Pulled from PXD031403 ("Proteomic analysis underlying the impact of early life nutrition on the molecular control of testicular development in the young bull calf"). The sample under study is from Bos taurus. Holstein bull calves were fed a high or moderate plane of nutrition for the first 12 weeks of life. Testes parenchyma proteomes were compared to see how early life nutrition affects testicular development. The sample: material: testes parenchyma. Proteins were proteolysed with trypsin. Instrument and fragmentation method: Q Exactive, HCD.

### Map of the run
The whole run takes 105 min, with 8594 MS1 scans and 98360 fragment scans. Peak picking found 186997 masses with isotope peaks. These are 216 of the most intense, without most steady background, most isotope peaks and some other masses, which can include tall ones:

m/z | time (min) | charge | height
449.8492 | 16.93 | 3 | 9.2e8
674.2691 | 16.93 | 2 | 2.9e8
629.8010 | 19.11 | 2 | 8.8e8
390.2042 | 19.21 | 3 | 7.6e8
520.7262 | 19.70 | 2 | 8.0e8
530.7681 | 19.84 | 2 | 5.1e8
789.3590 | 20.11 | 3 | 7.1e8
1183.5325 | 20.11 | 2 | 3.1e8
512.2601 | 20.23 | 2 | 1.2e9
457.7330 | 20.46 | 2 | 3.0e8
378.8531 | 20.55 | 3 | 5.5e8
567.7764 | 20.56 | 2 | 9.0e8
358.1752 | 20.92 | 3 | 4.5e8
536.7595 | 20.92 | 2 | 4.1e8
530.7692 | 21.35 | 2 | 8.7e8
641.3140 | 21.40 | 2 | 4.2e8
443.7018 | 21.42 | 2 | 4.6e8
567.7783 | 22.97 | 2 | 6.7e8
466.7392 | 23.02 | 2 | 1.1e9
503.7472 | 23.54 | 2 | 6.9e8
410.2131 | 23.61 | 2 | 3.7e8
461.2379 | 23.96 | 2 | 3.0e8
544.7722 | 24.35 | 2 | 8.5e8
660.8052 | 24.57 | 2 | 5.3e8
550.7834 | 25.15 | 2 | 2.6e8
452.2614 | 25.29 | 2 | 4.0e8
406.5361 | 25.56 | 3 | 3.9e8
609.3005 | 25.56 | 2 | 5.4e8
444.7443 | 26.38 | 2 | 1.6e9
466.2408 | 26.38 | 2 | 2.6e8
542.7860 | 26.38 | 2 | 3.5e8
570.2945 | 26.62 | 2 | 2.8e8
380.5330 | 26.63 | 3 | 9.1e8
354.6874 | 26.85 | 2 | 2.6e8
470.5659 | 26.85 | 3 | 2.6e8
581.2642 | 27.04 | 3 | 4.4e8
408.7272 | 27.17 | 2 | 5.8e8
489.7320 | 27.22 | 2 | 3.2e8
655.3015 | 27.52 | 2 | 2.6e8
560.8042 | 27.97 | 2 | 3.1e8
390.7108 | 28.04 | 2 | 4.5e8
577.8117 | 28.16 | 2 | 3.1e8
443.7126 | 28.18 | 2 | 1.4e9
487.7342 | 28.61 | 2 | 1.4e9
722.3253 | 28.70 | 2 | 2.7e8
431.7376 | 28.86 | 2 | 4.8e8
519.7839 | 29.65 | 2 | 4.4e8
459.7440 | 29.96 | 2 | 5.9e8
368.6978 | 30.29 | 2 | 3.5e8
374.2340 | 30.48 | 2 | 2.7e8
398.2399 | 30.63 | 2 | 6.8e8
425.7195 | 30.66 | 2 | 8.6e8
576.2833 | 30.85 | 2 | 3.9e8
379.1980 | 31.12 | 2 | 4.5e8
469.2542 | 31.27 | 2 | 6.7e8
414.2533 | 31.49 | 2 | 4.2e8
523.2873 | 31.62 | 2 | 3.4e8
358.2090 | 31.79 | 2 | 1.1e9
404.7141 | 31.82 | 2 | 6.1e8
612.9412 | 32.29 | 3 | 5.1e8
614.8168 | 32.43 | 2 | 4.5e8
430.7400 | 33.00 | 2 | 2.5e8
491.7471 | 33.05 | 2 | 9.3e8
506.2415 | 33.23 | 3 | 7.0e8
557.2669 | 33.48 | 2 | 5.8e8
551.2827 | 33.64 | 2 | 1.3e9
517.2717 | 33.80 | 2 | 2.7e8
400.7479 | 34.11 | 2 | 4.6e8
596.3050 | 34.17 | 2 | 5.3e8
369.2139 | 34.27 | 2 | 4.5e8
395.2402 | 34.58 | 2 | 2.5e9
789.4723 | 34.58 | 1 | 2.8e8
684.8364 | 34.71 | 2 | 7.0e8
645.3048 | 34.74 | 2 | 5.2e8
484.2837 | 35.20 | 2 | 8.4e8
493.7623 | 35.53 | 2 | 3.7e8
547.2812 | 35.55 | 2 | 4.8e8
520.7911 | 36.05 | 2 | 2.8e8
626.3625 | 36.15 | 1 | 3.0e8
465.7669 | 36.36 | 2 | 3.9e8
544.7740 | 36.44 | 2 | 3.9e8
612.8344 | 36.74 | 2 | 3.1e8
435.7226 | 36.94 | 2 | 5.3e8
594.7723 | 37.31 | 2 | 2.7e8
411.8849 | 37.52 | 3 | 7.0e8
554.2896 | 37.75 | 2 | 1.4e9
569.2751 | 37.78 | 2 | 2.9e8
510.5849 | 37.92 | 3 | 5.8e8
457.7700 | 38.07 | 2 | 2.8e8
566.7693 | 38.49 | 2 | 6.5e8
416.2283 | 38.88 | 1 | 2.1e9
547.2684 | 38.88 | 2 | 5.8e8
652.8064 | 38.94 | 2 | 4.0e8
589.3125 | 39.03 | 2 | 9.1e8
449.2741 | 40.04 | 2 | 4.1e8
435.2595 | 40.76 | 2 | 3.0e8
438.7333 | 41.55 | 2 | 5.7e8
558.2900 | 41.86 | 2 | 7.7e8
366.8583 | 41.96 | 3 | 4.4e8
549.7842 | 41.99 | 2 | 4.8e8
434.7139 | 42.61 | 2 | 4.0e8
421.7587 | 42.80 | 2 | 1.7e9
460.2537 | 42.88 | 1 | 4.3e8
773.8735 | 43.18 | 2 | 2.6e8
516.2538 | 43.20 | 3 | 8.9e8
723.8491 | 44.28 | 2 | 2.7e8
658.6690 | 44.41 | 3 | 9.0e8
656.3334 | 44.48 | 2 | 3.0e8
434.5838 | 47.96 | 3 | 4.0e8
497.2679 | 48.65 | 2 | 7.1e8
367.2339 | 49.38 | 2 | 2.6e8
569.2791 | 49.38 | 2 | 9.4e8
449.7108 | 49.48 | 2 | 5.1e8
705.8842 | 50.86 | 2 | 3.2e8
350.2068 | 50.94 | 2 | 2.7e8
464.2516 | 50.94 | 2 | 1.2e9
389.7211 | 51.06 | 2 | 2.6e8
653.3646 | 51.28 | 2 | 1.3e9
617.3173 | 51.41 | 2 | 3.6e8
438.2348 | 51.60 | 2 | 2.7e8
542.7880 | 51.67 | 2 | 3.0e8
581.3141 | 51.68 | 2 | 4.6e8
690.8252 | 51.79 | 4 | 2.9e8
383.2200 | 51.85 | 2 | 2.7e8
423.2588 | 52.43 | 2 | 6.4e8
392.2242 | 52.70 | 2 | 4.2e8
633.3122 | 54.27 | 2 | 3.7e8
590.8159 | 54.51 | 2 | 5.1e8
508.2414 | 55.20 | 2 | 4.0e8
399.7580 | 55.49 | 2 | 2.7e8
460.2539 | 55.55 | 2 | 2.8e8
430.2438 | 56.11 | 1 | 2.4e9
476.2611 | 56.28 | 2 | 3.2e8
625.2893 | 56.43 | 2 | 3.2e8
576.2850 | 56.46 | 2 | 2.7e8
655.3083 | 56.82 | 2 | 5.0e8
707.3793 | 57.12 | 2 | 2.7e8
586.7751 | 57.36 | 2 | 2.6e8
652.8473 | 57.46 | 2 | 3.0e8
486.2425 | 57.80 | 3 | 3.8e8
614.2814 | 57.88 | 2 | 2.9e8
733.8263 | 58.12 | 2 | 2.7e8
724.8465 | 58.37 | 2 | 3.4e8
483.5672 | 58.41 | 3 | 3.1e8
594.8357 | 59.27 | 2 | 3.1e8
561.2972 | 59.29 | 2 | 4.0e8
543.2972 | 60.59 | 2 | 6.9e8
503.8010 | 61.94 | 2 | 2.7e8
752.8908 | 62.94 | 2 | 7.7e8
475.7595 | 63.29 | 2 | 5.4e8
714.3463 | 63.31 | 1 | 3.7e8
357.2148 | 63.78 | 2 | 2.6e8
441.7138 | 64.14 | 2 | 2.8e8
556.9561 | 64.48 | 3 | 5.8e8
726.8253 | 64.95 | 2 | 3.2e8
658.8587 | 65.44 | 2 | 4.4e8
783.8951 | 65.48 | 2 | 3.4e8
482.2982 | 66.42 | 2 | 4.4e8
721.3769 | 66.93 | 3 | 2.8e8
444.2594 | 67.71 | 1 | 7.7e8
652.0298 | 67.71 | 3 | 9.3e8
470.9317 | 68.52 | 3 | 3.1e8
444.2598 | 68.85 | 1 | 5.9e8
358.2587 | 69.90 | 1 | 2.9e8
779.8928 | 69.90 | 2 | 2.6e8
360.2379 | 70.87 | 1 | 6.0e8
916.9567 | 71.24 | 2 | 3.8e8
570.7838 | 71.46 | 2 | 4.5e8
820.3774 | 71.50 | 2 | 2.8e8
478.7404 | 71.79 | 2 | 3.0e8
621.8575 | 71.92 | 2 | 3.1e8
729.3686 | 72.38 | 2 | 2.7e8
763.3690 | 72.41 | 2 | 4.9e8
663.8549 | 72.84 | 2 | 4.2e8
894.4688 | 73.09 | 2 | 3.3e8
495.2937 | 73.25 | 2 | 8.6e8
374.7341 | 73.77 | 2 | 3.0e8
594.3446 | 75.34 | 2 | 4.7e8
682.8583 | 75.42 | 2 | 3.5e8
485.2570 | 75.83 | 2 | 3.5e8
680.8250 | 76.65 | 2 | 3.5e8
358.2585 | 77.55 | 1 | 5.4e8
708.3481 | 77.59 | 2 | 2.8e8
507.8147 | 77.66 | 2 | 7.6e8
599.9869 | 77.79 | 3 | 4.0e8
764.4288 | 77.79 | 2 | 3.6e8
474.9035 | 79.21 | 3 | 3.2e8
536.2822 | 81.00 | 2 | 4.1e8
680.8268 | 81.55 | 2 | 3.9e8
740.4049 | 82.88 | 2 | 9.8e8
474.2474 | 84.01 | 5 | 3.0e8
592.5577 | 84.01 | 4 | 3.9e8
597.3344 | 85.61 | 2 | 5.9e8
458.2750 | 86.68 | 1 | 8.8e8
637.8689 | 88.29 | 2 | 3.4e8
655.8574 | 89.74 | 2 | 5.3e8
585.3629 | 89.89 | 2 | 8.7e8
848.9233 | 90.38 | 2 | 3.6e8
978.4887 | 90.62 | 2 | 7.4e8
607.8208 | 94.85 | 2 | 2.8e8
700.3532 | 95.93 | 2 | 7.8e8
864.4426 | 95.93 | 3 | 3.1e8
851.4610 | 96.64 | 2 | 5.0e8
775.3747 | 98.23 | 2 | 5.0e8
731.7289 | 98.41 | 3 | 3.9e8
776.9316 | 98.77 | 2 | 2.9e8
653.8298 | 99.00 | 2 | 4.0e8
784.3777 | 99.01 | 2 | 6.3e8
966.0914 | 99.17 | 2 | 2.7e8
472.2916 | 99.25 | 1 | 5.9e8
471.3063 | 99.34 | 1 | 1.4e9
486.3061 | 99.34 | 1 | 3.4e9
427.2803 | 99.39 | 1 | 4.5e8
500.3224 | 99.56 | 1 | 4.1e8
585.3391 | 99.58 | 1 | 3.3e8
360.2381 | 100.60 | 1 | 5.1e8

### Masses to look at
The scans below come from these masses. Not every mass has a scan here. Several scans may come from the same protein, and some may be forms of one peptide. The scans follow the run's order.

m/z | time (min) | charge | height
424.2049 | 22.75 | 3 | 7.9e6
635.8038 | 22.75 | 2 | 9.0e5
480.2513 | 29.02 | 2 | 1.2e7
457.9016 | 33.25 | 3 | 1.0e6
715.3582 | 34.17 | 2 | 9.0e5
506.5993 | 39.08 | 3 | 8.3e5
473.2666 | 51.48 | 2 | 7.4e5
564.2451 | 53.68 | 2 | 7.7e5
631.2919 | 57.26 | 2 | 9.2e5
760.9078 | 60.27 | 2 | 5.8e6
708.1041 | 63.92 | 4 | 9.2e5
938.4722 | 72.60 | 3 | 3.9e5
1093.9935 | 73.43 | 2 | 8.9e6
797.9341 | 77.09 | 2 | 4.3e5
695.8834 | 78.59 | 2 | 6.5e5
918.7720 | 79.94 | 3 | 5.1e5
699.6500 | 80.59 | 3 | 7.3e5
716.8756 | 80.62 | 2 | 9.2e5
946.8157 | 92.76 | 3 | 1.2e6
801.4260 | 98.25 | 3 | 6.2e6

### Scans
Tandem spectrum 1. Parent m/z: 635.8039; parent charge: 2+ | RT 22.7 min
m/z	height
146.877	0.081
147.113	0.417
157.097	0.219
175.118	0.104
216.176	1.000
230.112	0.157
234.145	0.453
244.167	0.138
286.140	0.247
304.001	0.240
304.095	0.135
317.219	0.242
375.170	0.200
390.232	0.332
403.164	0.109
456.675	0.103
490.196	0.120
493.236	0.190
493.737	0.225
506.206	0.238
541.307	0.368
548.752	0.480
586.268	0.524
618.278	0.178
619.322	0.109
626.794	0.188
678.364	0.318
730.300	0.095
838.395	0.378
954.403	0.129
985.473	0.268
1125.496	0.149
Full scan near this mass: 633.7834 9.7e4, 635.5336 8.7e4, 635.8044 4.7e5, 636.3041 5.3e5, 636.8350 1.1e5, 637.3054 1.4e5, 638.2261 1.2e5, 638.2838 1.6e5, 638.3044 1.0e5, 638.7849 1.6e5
Assignments:
  147.11 y1
  157.10 b2
  286.14 b3
  317.22 y3
  493.24 y8 2+
  493.74 y8 2+ 13C
  506.21 b9 2+
  541.31 y5
  548.75 y9-H2O 2+
  586.27 y10 2+
  626.79 parent-H2O 2+
  678.36 y6
  730.30 b6
  838.40 y7
  954.40 b8
  985.47 y8
Shortlist:
  VGEFC[Carbamidomethyl]HSHGIK	high, 99%
Source protein: Ubiquitin-like modifier-activating enzyme 1 (UBA1, A3KMV5)

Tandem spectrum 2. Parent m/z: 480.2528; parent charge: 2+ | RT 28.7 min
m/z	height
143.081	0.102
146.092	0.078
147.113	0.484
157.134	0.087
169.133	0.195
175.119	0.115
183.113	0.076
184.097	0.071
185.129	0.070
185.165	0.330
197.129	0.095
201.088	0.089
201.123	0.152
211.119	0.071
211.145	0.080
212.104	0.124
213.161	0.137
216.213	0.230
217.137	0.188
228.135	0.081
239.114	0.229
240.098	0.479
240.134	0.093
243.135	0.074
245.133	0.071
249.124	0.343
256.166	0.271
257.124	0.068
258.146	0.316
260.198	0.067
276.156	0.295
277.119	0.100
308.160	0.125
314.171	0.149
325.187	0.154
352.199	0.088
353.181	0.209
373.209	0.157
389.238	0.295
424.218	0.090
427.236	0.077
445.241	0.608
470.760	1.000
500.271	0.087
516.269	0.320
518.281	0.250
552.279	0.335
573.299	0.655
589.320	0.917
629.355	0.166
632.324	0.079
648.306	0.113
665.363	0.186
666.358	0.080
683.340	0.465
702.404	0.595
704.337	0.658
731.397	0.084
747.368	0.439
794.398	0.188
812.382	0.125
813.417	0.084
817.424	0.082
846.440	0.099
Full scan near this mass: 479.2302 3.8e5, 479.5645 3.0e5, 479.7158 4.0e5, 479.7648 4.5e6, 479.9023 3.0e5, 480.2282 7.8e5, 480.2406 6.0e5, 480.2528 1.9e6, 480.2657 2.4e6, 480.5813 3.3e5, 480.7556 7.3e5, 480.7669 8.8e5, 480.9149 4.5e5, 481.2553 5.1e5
Assignments:
  143.08 b2
  147.11 y1
  256.17 b3
  445.24 y5
  573.30 y7
  704.34 y8
  817.42 y9
Shortlist:
  AAIMGAPGSGK	high, 99%
Source protein: GTP:AMP phosphotransferase AK3, mitochondrial (AK3, P08760)
Likely also present: LVVM[Oxidation]QPEK [z=2] - b2 213.16, y2 276.16, y3 373.21, y5 648.31, y6 747.37, b7 813.42, y7 846.44

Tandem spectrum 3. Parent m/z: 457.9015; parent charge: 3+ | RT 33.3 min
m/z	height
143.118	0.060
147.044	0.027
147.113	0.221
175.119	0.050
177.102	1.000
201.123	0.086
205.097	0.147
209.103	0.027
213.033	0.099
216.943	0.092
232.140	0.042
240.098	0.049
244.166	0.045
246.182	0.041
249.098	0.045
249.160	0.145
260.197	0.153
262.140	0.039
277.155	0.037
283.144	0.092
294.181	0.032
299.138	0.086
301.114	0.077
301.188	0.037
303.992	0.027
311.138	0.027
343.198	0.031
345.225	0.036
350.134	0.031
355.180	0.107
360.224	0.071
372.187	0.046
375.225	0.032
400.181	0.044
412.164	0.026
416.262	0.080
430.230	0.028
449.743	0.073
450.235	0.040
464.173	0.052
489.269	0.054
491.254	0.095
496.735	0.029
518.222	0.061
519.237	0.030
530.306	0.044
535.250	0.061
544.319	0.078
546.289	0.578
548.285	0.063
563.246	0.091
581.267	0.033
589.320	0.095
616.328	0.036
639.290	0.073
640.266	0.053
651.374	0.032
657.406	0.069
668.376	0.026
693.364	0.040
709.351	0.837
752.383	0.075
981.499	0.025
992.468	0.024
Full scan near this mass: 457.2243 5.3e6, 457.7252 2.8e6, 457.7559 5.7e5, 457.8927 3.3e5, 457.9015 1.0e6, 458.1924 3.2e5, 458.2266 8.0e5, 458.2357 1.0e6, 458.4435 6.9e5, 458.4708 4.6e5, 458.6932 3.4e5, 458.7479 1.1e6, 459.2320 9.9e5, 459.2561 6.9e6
Assignments:
  147.11 y1
  249.16 a2
  277.16 b2
  375.23 y3
  491.25 y9 2+
  668.38 y6
  981.50 y9
Shortlist:
  YLNPTDHGVVEK	fairly high, 90%
Source protein: Secretory phospholipase A2 receptor (PLA2R1, P49259)
Likely also present: EQLQALGR [z=2] - y1 175.12, y2 232.14, y3 345.23, y4 416.26, y5 544.32, y6 657.41

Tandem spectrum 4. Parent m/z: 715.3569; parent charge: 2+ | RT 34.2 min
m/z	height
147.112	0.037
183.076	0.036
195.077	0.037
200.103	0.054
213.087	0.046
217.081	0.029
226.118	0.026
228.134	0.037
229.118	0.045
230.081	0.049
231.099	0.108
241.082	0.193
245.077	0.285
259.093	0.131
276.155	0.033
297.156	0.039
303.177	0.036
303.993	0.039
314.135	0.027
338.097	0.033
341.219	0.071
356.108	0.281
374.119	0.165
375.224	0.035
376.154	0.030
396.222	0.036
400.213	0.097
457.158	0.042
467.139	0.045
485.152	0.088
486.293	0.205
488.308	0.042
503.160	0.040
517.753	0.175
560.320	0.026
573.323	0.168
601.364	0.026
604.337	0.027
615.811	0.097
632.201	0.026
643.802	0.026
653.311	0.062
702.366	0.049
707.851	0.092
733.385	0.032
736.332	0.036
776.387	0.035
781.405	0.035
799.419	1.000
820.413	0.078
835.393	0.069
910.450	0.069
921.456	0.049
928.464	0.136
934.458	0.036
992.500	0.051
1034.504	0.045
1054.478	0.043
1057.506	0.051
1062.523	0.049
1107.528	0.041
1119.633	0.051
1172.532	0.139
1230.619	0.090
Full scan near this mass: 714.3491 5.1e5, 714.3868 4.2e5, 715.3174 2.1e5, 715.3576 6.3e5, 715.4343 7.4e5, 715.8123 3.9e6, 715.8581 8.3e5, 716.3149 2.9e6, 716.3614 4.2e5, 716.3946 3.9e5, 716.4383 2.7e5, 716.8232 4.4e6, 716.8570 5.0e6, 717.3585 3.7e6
Assignments:
  147.11 y1
  183.08 b2-NH3
  200.10 b2
  297.16 b3
  615.81 y13 2+
  736.33 y7
  835.39 y8
  934.46 y9
  1062.52 y11
  1230.62 y13
Shortlist:
  AQPAGAVVMEGSNAK	fairly high, 90%
Source protein: Pleiotropic regulator 1 (PLRG1, Q2KID6)
Likely also present: EEDEEPESPLEK [z=2] - b2 259.09, y2 276.16, b3 374.12, y4 486.29, b4 503.16, y5 573.32, b5 632.20, y6 702.37, y7 799.42, y8 928.46, y9 1057.51, y10 1172.53

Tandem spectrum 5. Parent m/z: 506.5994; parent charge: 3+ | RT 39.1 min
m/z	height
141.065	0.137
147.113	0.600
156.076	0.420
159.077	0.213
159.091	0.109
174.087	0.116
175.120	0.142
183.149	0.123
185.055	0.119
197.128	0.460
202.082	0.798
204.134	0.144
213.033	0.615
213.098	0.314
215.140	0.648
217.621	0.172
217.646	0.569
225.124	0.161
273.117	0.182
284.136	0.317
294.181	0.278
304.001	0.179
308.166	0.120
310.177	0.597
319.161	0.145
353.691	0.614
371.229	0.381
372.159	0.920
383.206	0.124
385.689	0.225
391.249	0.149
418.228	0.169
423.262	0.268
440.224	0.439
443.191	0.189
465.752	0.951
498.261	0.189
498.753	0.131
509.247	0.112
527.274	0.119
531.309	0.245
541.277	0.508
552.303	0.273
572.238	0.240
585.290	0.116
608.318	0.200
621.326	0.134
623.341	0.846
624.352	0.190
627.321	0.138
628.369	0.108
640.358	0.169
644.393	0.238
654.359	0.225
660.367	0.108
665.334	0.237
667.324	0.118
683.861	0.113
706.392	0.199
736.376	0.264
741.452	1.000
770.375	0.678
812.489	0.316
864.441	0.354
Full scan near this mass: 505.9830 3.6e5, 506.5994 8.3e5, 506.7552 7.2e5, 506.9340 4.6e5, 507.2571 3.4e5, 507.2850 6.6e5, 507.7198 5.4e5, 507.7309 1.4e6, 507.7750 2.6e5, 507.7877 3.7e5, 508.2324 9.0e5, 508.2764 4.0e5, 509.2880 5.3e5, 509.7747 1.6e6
Assignments:
  156.08 y1
  213.10 y2
  284.14 y3
  308.17 b3
  383.21 y4
  418.23 y9-H2O 2+
  440.22 y5
  509.25 b5
  541.28 y6
  608.32 b6
  654.36 y7
  665.33 b7
  736.38 b8
  864.44 b9
Shortlist:
  AVHNSVGAQLTGVAGH	high, 99%
Source protein: Zinc finger CCHC-type containing 3 (ZCCHC3, A1A4J3)
Likely also present: SNAPILVDGK [z=2] - y1 147.11, b2 202.08, y2 204.13, b3 273.12, y3 319.16, y7 741.45, y8 812.49

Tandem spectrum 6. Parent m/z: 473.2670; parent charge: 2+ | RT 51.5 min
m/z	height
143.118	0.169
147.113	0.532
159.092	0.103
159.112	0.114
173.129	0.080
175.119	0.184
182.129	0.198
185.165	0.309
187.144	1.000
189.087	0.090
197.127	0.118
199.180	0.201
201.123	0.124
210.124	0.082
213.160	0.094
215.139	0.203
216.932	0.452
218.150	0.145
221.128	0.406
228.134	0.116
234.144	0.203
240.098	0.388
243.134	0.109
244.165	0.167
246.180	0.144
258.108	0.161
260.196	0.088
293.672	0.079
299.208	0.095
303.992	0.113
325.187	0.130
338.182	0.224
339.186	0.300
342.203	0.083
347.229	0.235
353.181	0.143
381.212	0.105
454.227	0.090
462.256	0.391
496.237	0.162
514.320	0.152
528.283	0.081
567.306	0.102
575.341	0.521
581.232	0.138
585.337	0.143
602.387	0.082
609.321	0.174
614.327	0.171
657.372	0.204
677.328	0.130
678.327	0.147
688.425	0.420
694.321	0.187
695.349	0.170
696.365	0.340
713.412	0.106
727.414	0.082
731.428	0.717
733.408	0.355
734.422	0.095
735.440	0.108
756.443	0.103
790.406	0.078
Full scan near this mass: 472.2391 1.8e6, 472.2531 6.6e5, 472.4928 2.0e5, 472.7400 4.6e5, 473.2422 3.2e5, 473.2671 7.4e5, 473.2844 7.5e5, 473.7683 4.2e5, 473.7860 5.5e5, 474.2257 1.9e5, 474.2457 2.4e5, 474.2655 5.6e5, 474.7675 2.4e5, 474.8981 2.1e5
Assignments:
  147.11 y1
  234.14 y2
  240.10 b2-H2O
  258.11 b2
  342.20 internal ILD
  347.23 y3
  353.18 b3-H2O
  462.26 y4
  575.34 y5
  688.43 y6
Shortlist:
  EQILDLSK	high, 99%
Source protein: alpha-1,6-mannosyl-glycoprotein 6-beta-N-acetylglucosaminyltransferase (MGAT5, A0A3Q1MCW8)

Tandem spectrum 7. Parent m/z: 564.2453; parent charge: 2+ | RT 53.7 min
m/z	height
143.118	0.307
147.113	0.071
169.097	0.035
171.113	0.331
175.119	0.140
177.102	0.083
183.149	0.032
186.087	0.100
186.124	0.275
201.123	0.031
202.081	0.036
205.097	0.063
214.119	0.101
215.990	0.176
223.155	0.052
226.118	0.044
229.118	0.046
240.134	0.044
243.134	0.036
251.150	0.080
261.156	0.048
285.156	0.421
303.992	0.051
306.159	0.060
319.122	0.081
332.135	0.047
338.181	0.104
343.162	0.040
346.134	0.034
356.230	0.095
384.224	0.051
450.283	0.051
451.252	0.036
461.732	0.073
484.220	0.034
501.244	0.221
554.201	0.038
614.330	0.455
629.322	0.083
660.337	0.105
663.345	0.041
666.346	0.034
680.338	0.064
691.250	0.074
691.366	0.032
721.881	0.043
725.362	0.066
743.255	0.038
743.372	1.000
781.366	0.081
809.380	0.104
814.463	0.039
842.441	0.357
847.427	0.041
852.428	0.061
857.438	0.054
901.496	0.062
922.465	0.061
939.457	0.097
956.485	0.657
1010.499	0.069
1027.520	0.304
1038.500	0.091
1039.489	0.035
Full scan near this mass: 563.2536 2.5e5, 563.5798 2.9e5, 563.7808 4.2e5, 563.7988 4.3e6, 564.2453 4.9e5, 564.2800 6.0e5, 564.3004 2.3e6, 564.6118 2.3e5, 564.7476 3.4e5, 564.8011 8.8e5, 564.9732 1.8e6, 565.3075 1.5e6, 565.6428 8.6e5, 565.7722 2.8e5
Assignments:
  147.11 y1
  261.16 y2
  319.12 a2
  666.35 y5
  781.37 y6
Shortlist:
  C[Carbamidomethyl]WDLEYNK	fairly high, 90%
Source protein: Pleiotropic regulator 1 (PLRG1, Q2KID6)
Likely also present: VANVELYYR [z=2] - b2 171.11, y1 175.12, b3 285.16, y2 338.18, b4 384.22, y3 501.24, y4 614.33, y5 743.37, y6 842.44, y7 956.49, y8 1027.52

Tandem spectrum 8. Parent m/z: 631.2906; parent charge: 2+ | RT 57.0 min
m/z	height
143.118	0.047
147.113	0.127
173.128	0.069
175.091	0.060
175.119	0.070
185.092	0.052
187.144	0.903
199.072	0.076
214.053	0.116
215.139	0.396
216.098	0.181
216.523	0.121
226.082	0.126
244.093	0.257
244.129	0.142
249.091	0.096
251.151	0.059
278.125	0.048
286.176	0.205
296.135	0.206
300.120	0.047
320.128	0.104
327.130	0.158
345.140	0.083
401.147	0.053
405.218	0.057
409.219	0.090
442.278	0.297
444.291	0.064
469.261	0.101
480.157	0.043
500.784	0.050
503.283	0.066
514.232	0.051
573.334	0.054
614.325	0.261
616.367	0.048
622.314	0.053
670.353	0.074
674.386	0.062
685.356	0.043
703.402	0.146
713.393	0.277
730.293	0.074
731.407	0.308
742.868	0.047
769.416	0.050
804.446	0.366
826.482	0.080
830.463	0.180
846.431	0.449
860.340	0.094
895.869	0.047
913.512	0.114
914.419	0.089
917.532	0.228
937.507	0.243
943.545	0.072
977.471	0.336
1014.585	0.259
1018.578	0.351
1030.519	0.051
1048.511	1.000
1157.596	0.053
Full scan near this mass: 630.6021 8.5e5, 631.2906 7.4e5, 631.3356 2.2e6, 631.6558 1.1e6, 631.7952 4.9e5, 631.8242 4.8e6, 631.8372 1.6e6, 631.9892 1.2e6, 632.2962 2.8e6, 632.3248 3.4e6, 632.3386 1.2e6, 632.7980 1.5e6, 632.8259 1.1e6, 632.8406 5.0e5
Assignments:
  147.11 y1
  173.13 a2
  685.36 y5
  914.42 y7
Shortlist:
  VTM[Oxidation]NDFDYLK	medium, 65%
Source protein: non-specific serine/threonine protein kinase (AKT2, A0A3Q1MQ45), if the peptide is right
Likely also present: NETLTSLNLEK [z=2] - b2 244.09, b3 345.14, y4 503.28, y5 616.37, y6 703.40, y7 804.45, y8 917.53, y9 1018.58

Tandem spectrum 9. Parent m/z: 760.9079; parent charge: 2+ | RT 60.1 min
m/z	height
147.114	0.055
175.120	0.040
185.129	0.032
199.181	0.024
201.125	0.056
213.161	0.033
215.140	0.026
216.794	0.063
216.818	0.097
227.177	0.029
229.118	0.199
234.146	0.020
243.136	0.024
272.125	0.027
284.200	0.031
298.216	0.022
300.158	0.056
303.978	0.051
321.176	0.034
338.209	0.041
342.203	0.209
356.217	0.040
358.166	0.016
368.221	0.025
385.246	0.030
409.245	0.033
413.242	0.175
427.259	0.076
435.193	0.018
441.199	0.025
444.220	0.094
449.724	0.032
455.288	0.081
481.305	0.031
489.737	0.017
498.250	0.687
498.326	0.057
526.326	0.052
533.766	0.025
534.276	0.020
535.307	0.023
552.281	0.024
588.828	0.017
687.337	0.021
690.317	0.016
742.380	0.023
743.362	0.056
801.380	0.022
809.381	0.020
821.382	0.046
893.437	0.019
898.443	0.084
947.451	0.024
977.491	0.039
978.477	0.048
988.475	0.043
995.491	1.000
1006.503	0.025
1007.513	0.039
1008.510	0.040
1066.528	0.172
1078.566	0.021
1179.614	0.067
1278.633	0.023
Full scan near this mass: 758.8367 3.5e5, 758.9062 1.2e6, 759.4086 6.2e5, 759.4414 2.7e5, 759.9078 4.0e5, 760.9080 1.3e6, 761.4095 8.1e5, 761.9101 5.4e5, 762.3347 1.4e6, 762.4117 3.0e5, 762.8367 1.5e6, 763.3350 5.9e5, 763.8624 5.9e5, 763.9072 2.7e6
Assignments:
  175.12 y1
  185.13 internal LA
  199.18 internal IL-CO
  201.13 a2
  215.14 internal EI-CO
  227.18 internal IL
  229.12 b2
  243.14 internal EI
  338.21 internal EIL-H2O
  342.20 b3
  356.22 internal EIL
  427.26 internal EILA
  444.22 y4
  449.72 y9 2+
  455.29 b4
  489.74 y10-NH3 2+
  498.25 y10 2+
  498.33 a5
  526.33 b5
  533.77 y11 2+
  552.28 internal PPNGSV
  687.34 y7
  801.38 y8
  898.44 y9
  977.49 y10-H2O
  995.49 y10
  1066.53 y11
  1179.61 y12
Shortlist:
  VEILAPPNGSVPGDR	high, 99%
Source protein: Aminoacyl tRNA synthetase complex interacting multifunctional protein 1 (AIMP1, Q3ZBX5)

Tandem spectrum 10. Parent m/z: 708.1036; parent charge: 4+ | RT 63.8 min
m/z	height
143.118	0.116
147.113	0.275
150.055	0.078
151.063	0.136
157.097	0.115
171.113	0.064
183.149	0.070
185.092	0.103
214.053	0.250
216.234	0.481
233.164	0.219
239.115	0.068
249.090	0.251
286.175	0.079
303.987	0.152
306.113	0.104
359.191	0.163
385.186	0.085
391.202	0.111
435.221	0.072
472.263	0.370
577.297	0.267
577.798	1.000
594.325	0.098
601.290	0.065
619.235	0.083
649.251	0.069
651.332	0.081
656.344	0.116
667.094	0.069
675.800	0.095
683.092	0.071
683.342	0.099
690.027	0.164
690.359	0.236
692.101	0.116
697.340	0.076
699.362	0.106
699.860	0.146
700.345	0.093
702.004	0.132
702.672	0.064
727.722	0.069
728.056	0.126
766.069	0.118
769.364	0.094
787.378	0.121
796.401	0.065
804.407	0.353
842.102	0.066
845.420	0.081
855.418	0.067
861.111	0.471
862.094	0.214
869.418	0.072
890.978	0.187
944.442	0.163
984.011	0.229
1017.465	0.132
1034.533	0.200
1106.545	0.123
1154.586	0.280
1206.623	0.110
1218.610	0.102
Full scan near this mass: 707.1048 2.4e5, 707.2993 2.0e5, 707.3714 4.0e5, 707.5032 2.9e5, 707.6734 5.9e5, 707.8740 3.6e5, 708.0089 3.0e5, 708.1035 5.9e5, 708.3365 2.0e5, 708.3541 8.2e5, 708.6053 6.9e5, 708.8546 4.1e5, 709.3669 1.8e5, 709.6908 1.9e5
Assignments:
  147.11 y1
  185.09 b2-CH4SO
  249.09 b2
  306.11 b3
  472.26 y8 2+
  594.33 y15 3+
  649.25 b6
  656.34 y17 3+
  690.03 y18 3+
  690.36 y18 3+ 13C
  692.10 parent-CH4SO 4+
  727.72 y19 3+
  728.06 y19 3+ 13C
  766.07 y20 3+
  804.41 y21 3+
  842.10 y22 3+
  861.11 y23 3+
  890.98 y15 2+
  984.01 y17 2+
  1034.53 y18 2+
Shortlist:
  TM[Oxidation]GIDDLTGEPLVQREDDRPETVVK	fairly high, 90%
Source protein: GTP:AMP phosphotransferase AK3, mitochondrial (AK3, P08760)

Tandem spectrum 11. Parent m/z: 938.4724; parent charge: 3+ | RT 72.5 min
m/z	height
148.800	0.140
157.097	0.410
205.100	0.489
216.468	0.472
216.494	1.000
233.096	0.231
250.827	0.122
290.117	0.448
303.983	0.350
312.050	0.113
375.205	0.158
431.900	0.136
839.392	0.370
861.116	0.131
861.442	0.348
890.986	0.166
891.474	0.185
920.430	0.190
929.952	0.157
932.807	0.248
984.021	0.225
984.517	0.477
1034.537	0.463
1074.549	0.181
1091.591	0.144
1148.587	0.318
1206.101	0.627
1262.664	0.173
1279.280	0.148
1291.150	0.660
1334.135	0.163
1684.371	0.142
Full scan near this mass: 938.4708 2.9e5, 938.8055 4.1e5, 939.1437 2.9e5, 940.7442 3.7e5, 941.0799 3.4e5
Compared with scan 10, this peptide measures about 15.99 Da lighter. The peaks in common include that scan's y15 2+, y17 2+ and y18 2+. Shifted by that mass: that scan's b2 to 233.10, b3 to 290.12.
Assignments:
  205.10 a2
  233.10 b2
  290.12 b3
  890.99 y15 2+
  932.81 parent-NH3 3+
  984.02 y17 2+
  984.52 y17 2+ 13C
  1034.54 y18 2+
  1148.59 y20 2+
  1206.10 y21 2+
  1262.66 y22 2+
  1291.15 y23 2+
  1334.14 b24 2+
Shortlist:
  TMGIDDLTGEPLVQREDDRPETVVK	fairly high, 90%
Source protein: GTP:AMP phosphotransferase AK3, mitochondrial (AK3, P08760)

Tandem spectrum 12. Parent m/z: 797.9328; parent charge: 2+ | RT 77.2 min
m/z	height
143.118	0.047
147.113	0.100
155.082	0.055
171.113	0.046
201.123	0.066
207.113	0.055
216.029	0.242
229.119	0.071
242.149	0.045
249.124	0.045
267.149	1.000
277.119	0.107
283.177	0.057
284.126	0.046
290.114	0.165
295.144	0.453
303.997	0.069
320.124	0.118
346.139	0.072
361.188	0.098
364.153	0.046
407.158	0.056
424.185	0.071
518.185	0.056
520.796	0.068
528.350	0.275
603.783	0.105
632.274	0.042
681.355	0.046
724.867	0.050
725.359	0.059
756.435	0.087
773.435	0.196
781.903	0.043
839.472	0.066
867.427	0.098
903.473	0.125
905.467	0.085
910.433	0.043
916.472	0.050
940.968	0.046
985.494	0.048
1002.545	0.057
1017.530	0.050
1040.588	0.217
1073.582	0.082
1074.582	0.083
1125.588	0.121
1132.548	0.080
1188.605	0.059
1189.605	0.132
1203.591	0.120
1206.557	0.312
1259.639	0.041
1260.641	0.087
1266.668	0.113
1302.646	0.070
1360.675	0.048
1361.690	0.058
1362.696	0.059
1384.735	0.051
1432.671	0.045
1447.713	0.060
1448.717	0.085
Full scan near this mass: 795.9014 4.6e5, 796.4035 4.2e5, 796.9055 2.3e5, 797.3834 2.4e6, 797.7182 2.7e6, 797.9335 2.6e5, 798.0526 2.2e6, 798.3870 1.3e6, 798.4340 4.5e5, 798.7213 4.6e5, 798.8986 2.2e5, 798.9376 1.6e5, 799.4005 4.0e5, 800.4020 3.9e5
Assignments:
  143.12 a2
  171.11 b2
  242.15 b3
  520.80 y10 2+
  773.44 y7
  1040.59 y10
Shortlist:
  GLASPEPGLPAPYLGR	fairly high, 90%
Source protein: Palmitoyltransferase ZDHHC5 (ZDHHC5, E1BLT8)
Likely also present: FFVADTANEALEAAK [z=2] - y1 147.11, b2 295.14, y9 916.47, y11 1132.55, y12 1203.59, y13 1302.65

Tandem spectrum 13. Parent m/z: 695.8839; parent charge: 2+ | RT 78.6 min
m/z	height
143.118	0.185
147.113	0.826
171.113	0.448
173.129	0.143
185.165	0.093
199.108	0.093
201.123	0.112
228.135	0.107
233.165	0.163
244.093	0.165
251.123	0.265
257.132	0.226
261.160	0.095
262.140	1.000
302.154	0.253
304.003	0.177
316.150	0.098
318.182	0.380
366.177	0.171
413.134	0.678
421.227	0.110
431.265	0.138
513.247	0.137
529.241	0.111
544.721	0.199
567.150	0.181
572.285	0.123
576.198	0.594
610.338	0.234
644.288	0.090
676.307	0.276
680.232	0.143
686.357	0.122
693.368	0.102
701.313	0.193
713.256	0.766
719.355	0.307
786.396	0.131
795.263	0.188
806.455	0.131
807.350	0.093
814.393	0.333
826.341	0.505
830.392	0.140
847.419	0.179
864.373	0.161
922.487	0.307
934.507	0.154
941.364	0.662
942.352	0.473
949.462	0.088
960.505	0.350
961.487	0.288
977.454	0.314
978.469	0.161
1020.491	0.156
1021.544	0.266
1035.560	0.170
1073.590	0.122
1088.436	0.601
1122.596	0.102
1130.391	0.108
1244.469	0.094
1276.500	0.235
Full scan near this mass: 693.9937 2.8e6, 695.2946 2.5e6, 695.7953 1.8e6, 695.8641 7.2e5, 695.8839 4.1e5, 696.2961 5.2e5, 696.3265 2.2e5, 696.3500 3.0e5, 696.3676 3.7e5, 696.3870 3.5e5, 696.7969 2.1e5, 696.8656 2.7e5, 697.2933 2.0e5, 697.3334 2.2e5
Assignments:
  143.12 a2
  147.11 y1
  171.11 b2
  318.18 b3
  431.27 b4
  719.36 y6
  830.39 y7-NH3
  847.42 y7
  960.51 y8
  1073.59 y9
Shortlist:
  GIFIIQSENLEK	high, 99%
Source protein: Secretory phospholipase A2 receptor (PLA2R1, P49259)

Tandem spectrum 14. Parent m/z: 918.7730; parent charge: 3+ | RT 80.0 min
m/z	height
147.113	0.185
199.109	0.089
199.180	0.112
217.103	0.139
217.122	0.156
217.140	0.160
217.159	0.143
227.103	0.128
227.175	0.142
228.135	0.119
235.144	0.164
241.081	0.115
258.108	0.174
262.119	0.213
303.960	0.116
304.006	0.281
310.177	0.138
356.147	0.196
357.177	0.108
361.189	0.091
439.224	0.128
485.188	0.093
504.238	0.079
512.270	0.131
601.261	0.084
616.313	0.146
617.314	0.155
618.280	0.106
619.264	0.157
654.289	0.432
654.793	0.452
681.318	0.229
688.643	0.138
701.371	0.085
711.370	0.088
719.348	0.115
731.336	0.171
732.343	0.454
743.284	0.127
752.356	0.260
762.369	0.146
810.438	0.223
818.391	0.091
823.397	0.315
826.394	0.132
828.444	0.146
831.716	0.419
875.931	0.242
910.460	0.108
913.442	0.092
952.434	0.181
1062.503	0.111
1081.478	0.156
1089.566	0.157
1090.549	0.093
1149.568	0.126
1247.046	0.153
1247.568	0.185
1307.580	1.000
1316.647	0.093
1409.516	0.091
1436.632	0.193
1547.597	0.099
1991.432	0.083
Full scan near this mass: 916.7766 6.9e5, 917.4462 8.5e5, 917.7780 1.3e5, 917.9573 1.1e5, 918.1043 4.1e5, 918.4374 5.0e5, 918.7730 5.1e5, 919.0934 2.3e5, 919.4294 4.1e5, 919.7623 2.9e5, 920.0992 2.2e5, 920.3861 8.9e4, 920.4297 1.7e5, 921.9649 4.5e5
Assignments:
  147.11 y1
  199.18 a2
  227.18 b2
  310.18 y2
  356.15 internal EPE
  357.18 internal VQE
  361.19 internal VFN
  439.22 y3
  485.19 internal EPEE
  654.29 y11 2+
  654.79 y11 2+ 13C
  681.32 y5
  711.37 b8-H2O
  752.36 y6
  810.44 b9-H2O
  823.40 y7
  828.44 b9
  952.43 y8
  1081.48 y9
  1089.57 b11
  1307.58 y11
  1436.63 y12
Shortlist:
  LLGADSATVFNVQEPEEEAANQEYK at M+2	high, 98%
Source protein: Palladin, cytoskeletal associated protein (PALLD, A0AAA9SUI7)

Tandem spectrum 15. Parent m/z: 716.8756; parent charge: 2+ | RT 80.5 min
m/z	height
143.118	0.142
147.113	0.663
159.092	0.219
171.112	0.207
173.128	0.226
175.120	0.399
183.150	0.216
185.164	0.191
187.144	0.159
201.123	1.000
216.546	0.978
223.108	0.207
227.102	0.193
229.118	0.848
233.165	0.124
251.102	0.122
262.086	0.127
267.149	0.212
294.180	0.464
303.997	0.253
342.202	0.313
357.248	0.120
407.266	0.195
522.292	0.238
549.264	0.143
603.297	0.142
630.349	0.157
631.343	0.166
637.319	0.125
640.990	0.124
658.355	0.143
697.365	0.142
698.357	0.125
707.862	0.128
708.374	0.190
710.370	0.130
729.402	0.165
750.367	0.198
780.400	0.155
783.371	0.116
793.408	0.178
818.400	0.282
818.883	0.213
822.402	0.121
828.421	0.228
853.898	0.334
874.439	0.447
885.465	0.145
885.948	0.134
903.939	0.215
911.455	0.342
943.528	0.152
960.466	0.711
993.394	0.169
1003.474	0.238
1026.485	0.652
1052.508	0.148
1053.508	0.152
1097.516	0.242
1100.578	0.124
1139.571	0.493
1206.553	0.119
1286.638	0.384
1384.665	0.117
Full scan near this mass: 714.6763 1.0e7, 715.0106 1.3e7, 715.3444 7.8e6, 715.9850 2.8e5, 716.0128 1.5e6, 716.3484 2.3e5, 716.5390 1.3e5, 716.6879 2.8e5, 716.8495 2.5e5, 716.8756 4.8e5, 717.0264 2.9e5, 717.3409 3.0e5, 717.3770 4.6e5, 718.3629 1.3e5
Assignments:
  147.11 y1
  294.18 y2
  407.27 y3
  522.29 y4
  637.32 y5
  697.37 b6
  911.46 b8
  1026.49 b9
  1139.57 b10
  1286.64 b11
Shortlist:
  RSPNELVDDLFK	high, 99%
Source protein: NSFL1 cofactor p47 (NSFL1C, Q3SZC4)
Likely also present: DLLVAHNTWHSYQYMLR [z=3] - y1 175.12, b2 229.12, b3 342.20, y5 710.37, y7 960.47, y8 1097.52

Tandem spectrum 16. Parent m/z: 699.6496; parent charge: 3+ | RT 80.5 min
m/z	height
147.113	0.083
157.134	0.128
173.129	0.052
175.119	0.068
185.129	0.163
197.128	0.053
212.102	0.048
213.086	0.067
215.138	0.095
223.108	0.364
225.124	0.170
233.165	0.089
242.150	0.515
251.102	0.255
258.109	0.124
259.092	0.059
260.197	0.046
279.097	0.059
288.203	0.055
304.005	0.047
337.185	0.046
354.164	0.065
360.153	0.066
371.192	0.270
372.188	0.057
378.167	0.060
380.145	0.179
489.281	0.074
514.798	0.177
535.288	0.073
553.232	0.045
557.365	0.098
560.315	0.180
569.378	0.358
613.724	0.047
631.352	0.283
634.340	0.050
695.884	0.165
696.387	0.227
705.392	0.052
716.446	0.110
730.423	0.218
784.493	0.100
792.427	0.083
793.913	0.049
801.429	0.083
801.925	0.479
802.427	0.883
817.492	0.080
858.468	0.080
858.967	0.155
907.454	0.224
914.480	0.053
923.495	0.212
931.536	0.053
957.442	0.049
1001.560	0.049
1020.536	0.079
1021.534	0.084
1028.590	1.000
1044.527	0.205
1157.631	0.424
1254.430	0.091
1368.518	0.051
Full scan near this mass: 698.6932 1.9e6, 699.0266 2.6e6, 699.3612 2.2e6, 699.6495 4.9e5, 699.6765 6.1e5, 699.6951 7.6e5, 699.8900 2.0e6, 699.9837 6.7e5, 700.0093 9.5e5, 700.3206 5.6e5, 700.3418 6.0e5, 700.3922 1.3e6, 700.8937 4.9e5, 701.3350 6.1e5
Assignments:
  175.12 y1
  288.20 y2
  489.28 y4
  560.32 y5
  631.35 y6
  730.42 y7
  1254.43 b10
Shortlist:
  DDDTNFHM[Oxidation]DFIVAASNLR	fairly high, 90%
Source protein: Ubiquitin-like modifier-activating enzyme 1 (UBA1, A3KMV5)

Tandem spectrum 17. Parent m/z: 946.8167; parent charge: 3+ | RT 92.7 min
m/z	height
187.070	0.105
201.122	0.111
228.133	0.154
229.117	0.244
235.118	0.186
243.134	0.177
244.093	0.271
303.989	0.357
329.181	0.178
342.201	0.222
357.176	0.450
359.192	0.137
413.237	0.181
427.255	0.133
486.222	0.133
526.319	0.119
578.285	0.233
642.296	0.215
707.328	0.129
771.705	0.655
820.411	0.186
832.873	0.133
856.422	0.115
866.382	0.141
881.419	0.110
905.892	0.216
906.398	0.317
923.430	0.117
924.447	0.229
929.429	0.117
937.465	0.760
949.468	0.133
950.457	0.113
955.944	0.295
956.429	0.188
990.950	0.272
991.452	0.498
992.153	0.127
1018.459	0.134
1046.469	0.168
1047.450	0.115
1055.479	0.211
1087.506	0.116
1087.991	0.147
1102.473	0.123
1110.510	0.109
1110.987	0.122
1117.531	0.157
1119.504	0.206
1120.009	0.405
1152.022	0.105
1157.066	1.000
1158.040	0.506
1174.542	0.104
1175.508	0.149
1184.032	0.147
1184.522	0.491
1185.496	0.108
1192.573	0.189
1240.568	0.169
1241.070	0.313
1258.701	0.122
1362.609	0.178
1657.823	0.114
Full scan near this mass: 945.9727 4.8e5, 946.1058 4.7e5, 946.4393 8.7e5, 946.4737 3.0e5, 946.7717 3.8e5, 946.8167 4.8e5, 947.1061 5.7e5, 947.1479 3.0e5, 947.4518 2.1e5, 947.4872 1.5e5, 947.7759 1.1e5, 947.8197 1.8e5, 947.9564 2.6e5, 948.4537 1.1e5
Against scan 9, this peptide measures about 1317.63 Da heavier. Shared peaks include that scan's b2, b3 and b5. Moved by the same mass, divided by the ion's charge: scan 9's y10 2+ to 1157.07 (y22 2+ here), y11 2+ to 1192.57 (y23 2+ here).
Assignments:
  201.12 a2
  229.12 b2
  342.20 b3
  359.19 y3
  526.32 b5
  642.30 y6
  881.42 y16 2+
  1157.07 y22 2+
  1192.57 y23 2+
Shortlist:
  VEILAPPNGSVPGDRITFDAFPGEPDK	low, 60%
Source protein: Aminoacyl tRNA synthetase complex interacting multifunctional protein 1 (AIMP1, Q3ZBX5), if the peptide is right

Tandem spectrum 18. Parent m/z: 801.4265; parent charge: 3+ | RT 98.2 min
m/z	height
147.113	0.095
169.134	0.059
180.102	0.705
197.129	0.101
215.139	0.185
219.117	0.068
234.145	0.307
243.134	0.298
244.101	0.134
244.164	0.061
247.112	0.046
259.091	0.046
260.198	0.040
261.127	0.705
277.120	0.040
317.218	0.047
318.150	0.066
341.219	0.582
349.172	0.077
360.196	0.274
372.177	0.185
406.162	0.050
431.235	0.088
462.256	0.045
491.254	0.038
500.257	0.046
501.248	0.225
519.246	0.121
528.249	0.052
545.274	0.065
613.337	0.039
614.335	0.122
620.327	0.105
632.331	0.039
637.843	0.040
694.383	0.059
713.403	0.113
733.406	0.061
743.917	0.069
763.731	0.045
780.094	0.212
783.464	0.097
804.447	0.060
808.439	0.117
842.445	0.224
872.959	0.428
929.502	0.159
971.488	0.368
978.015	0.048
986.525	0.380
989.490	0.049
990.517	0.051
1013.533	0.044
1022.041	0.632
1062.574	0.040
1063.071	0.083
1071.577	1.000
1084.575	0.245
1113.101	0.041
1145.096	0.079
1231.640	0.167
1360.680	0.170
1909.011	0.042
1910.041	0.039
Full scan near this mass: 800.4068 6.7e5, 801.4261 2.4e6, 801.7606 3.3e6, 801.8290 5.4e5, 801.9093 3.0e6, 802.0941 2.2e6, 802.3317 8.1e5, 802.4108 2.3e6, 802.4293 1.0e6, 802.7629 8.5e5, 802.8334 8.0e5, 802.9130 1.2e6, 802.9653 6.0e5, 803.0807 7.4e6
Assignments:
  147.11 y1
  197.13 b2-CH4SO
  215.14 internal IE-CO
  219.12 internal M[Oxidation]V-CO
  234.15 y2
  243.13 internal IE
  247.11 internal M[Oxidation]V
  259.09 internal EE
  261.13 b2
  318.15 internal M[Oxidation]VA
  341.22 internal VLQ
  349.17 y3
  360.20 b3
  372.18 internal IEE
  431.24 b4
  462.26 y4
  528.25 b5-NH3
  545.27 b5
  620.33 y6
  637.84 y12 2+
  694.38 y13 2+
  733.41 y7
  743.92 y14 2+
  763.73 y21 3+
  780.09 parent-CH4SO 3+
  804.45 y8
  808.44 y15 2+
  872.96 y16 2+
  929.50 y17 2+
  978.02 y18-NH3 2+
  986.53 y18 2+
  990.52 y10
  1013.53 y19-NH3 2+
  1022.04 y19 2+
  1062.57 y20-H2O 2+
  1063.07 y20-NH3 2+
  1071.58 y20 2+
  1113.10 y21-CH4SO 2+
  1145.10 y21 2+
Shortlist:
  IM[Oxidation]VANIEEVLQRGEALSALDSK	high, 99%
Source protein: Vesicle-trafficking protein SEC22b (SEC22B, F1MLE8)

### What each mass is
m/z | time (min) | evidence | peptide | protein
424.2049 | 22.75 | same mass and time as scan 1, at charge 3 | VGEFC[Carbamidomethyl]HSHGIK | UBA1
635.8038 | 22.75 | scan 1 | VGEFC[Carbamidomethyl]HSHGIK | UBA1
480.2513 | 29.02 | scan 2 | AAIMGAPGSGK | AK3
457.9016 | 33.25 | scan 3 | YLNPTDHGVVEK | PLA2R1
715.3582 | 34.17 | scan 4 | AQPAGAVVMEGSNAK | PLRG1
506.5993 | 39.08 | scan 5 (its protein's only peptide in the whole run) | AVHNSVGAQLTGVAGH | ZCCHC3 (rests on one peptide)
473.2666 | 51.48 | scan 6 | EQILDLSK | MGAT5
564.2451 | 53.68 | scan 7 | C[Carbamidomethyl]WDLEYNK | PLRG1
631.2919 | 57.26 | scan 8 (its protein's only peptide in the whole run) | VTM[Oxidation]NDFDYLK (uncertain) | AKT2, if the peptide is right (rests on one peptide)
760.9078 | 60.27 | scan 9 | VEILAPPNGSVPGDR | AIMP1
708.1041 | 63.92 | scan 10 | TM[Oxidation]GIDDLTGEPLVQREDDRPETVVK | AK3
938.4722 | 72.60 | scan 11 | TMGIDDLTGEPLVQREDDRPETVVK | AK3
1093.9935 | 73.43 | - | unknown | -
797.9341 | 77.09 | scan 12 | GLASPEPGLPAPYLGR | ZDHHC5
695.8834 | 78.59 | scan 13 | GIFIIQSENLEK | PLA2R1
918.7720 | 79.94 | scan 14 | LLGADSATVFNVQEPEEEAANQEYK at M+2 | PALLD
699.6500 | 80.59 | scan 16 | DDDTNFHM[Oxidation]DFIVAASNLR | UBA1
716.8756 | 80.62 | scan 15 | RSPNELVDDLFK | NSFL1C
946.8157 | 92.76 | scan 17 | VEILAPPNGSVPGDRITFDAFPGEPDK (uncertain) | AIMP1, if the peptide is right
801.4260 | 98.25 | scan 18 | IM[Oxidation]VANIEEVLQRGEALSALDSK | SEC22B

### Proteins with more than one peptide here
- Scans 1 and 16: 2 peptides of Ubiquitin-like modifier-activating enzyme 1 (UBA1, A3KMV5). These scans cover residues 175-185 and 852-869 of its 1058 residues.
- Scans 2, 10 and 11: 2 peptides of GTP:AMP phosphotransferase AK3, mitochondrial (AK3, P08760). These scans cover residues 10-20 and 147-171 of its 227 residues.
- Scans 3 and 13: 2 peptides of Secretory phospholipase A2 receptor (PLA2R1, P49259). These scans cover residues 39-50 and 357-368 of its 1463 residues.
- Scans 4 and 7: 2 peptides of Pleiotropic regulator 1 (PLRG1, Q2KID6). These scans cover residues 158-172 and 271-278 of its 513 residues.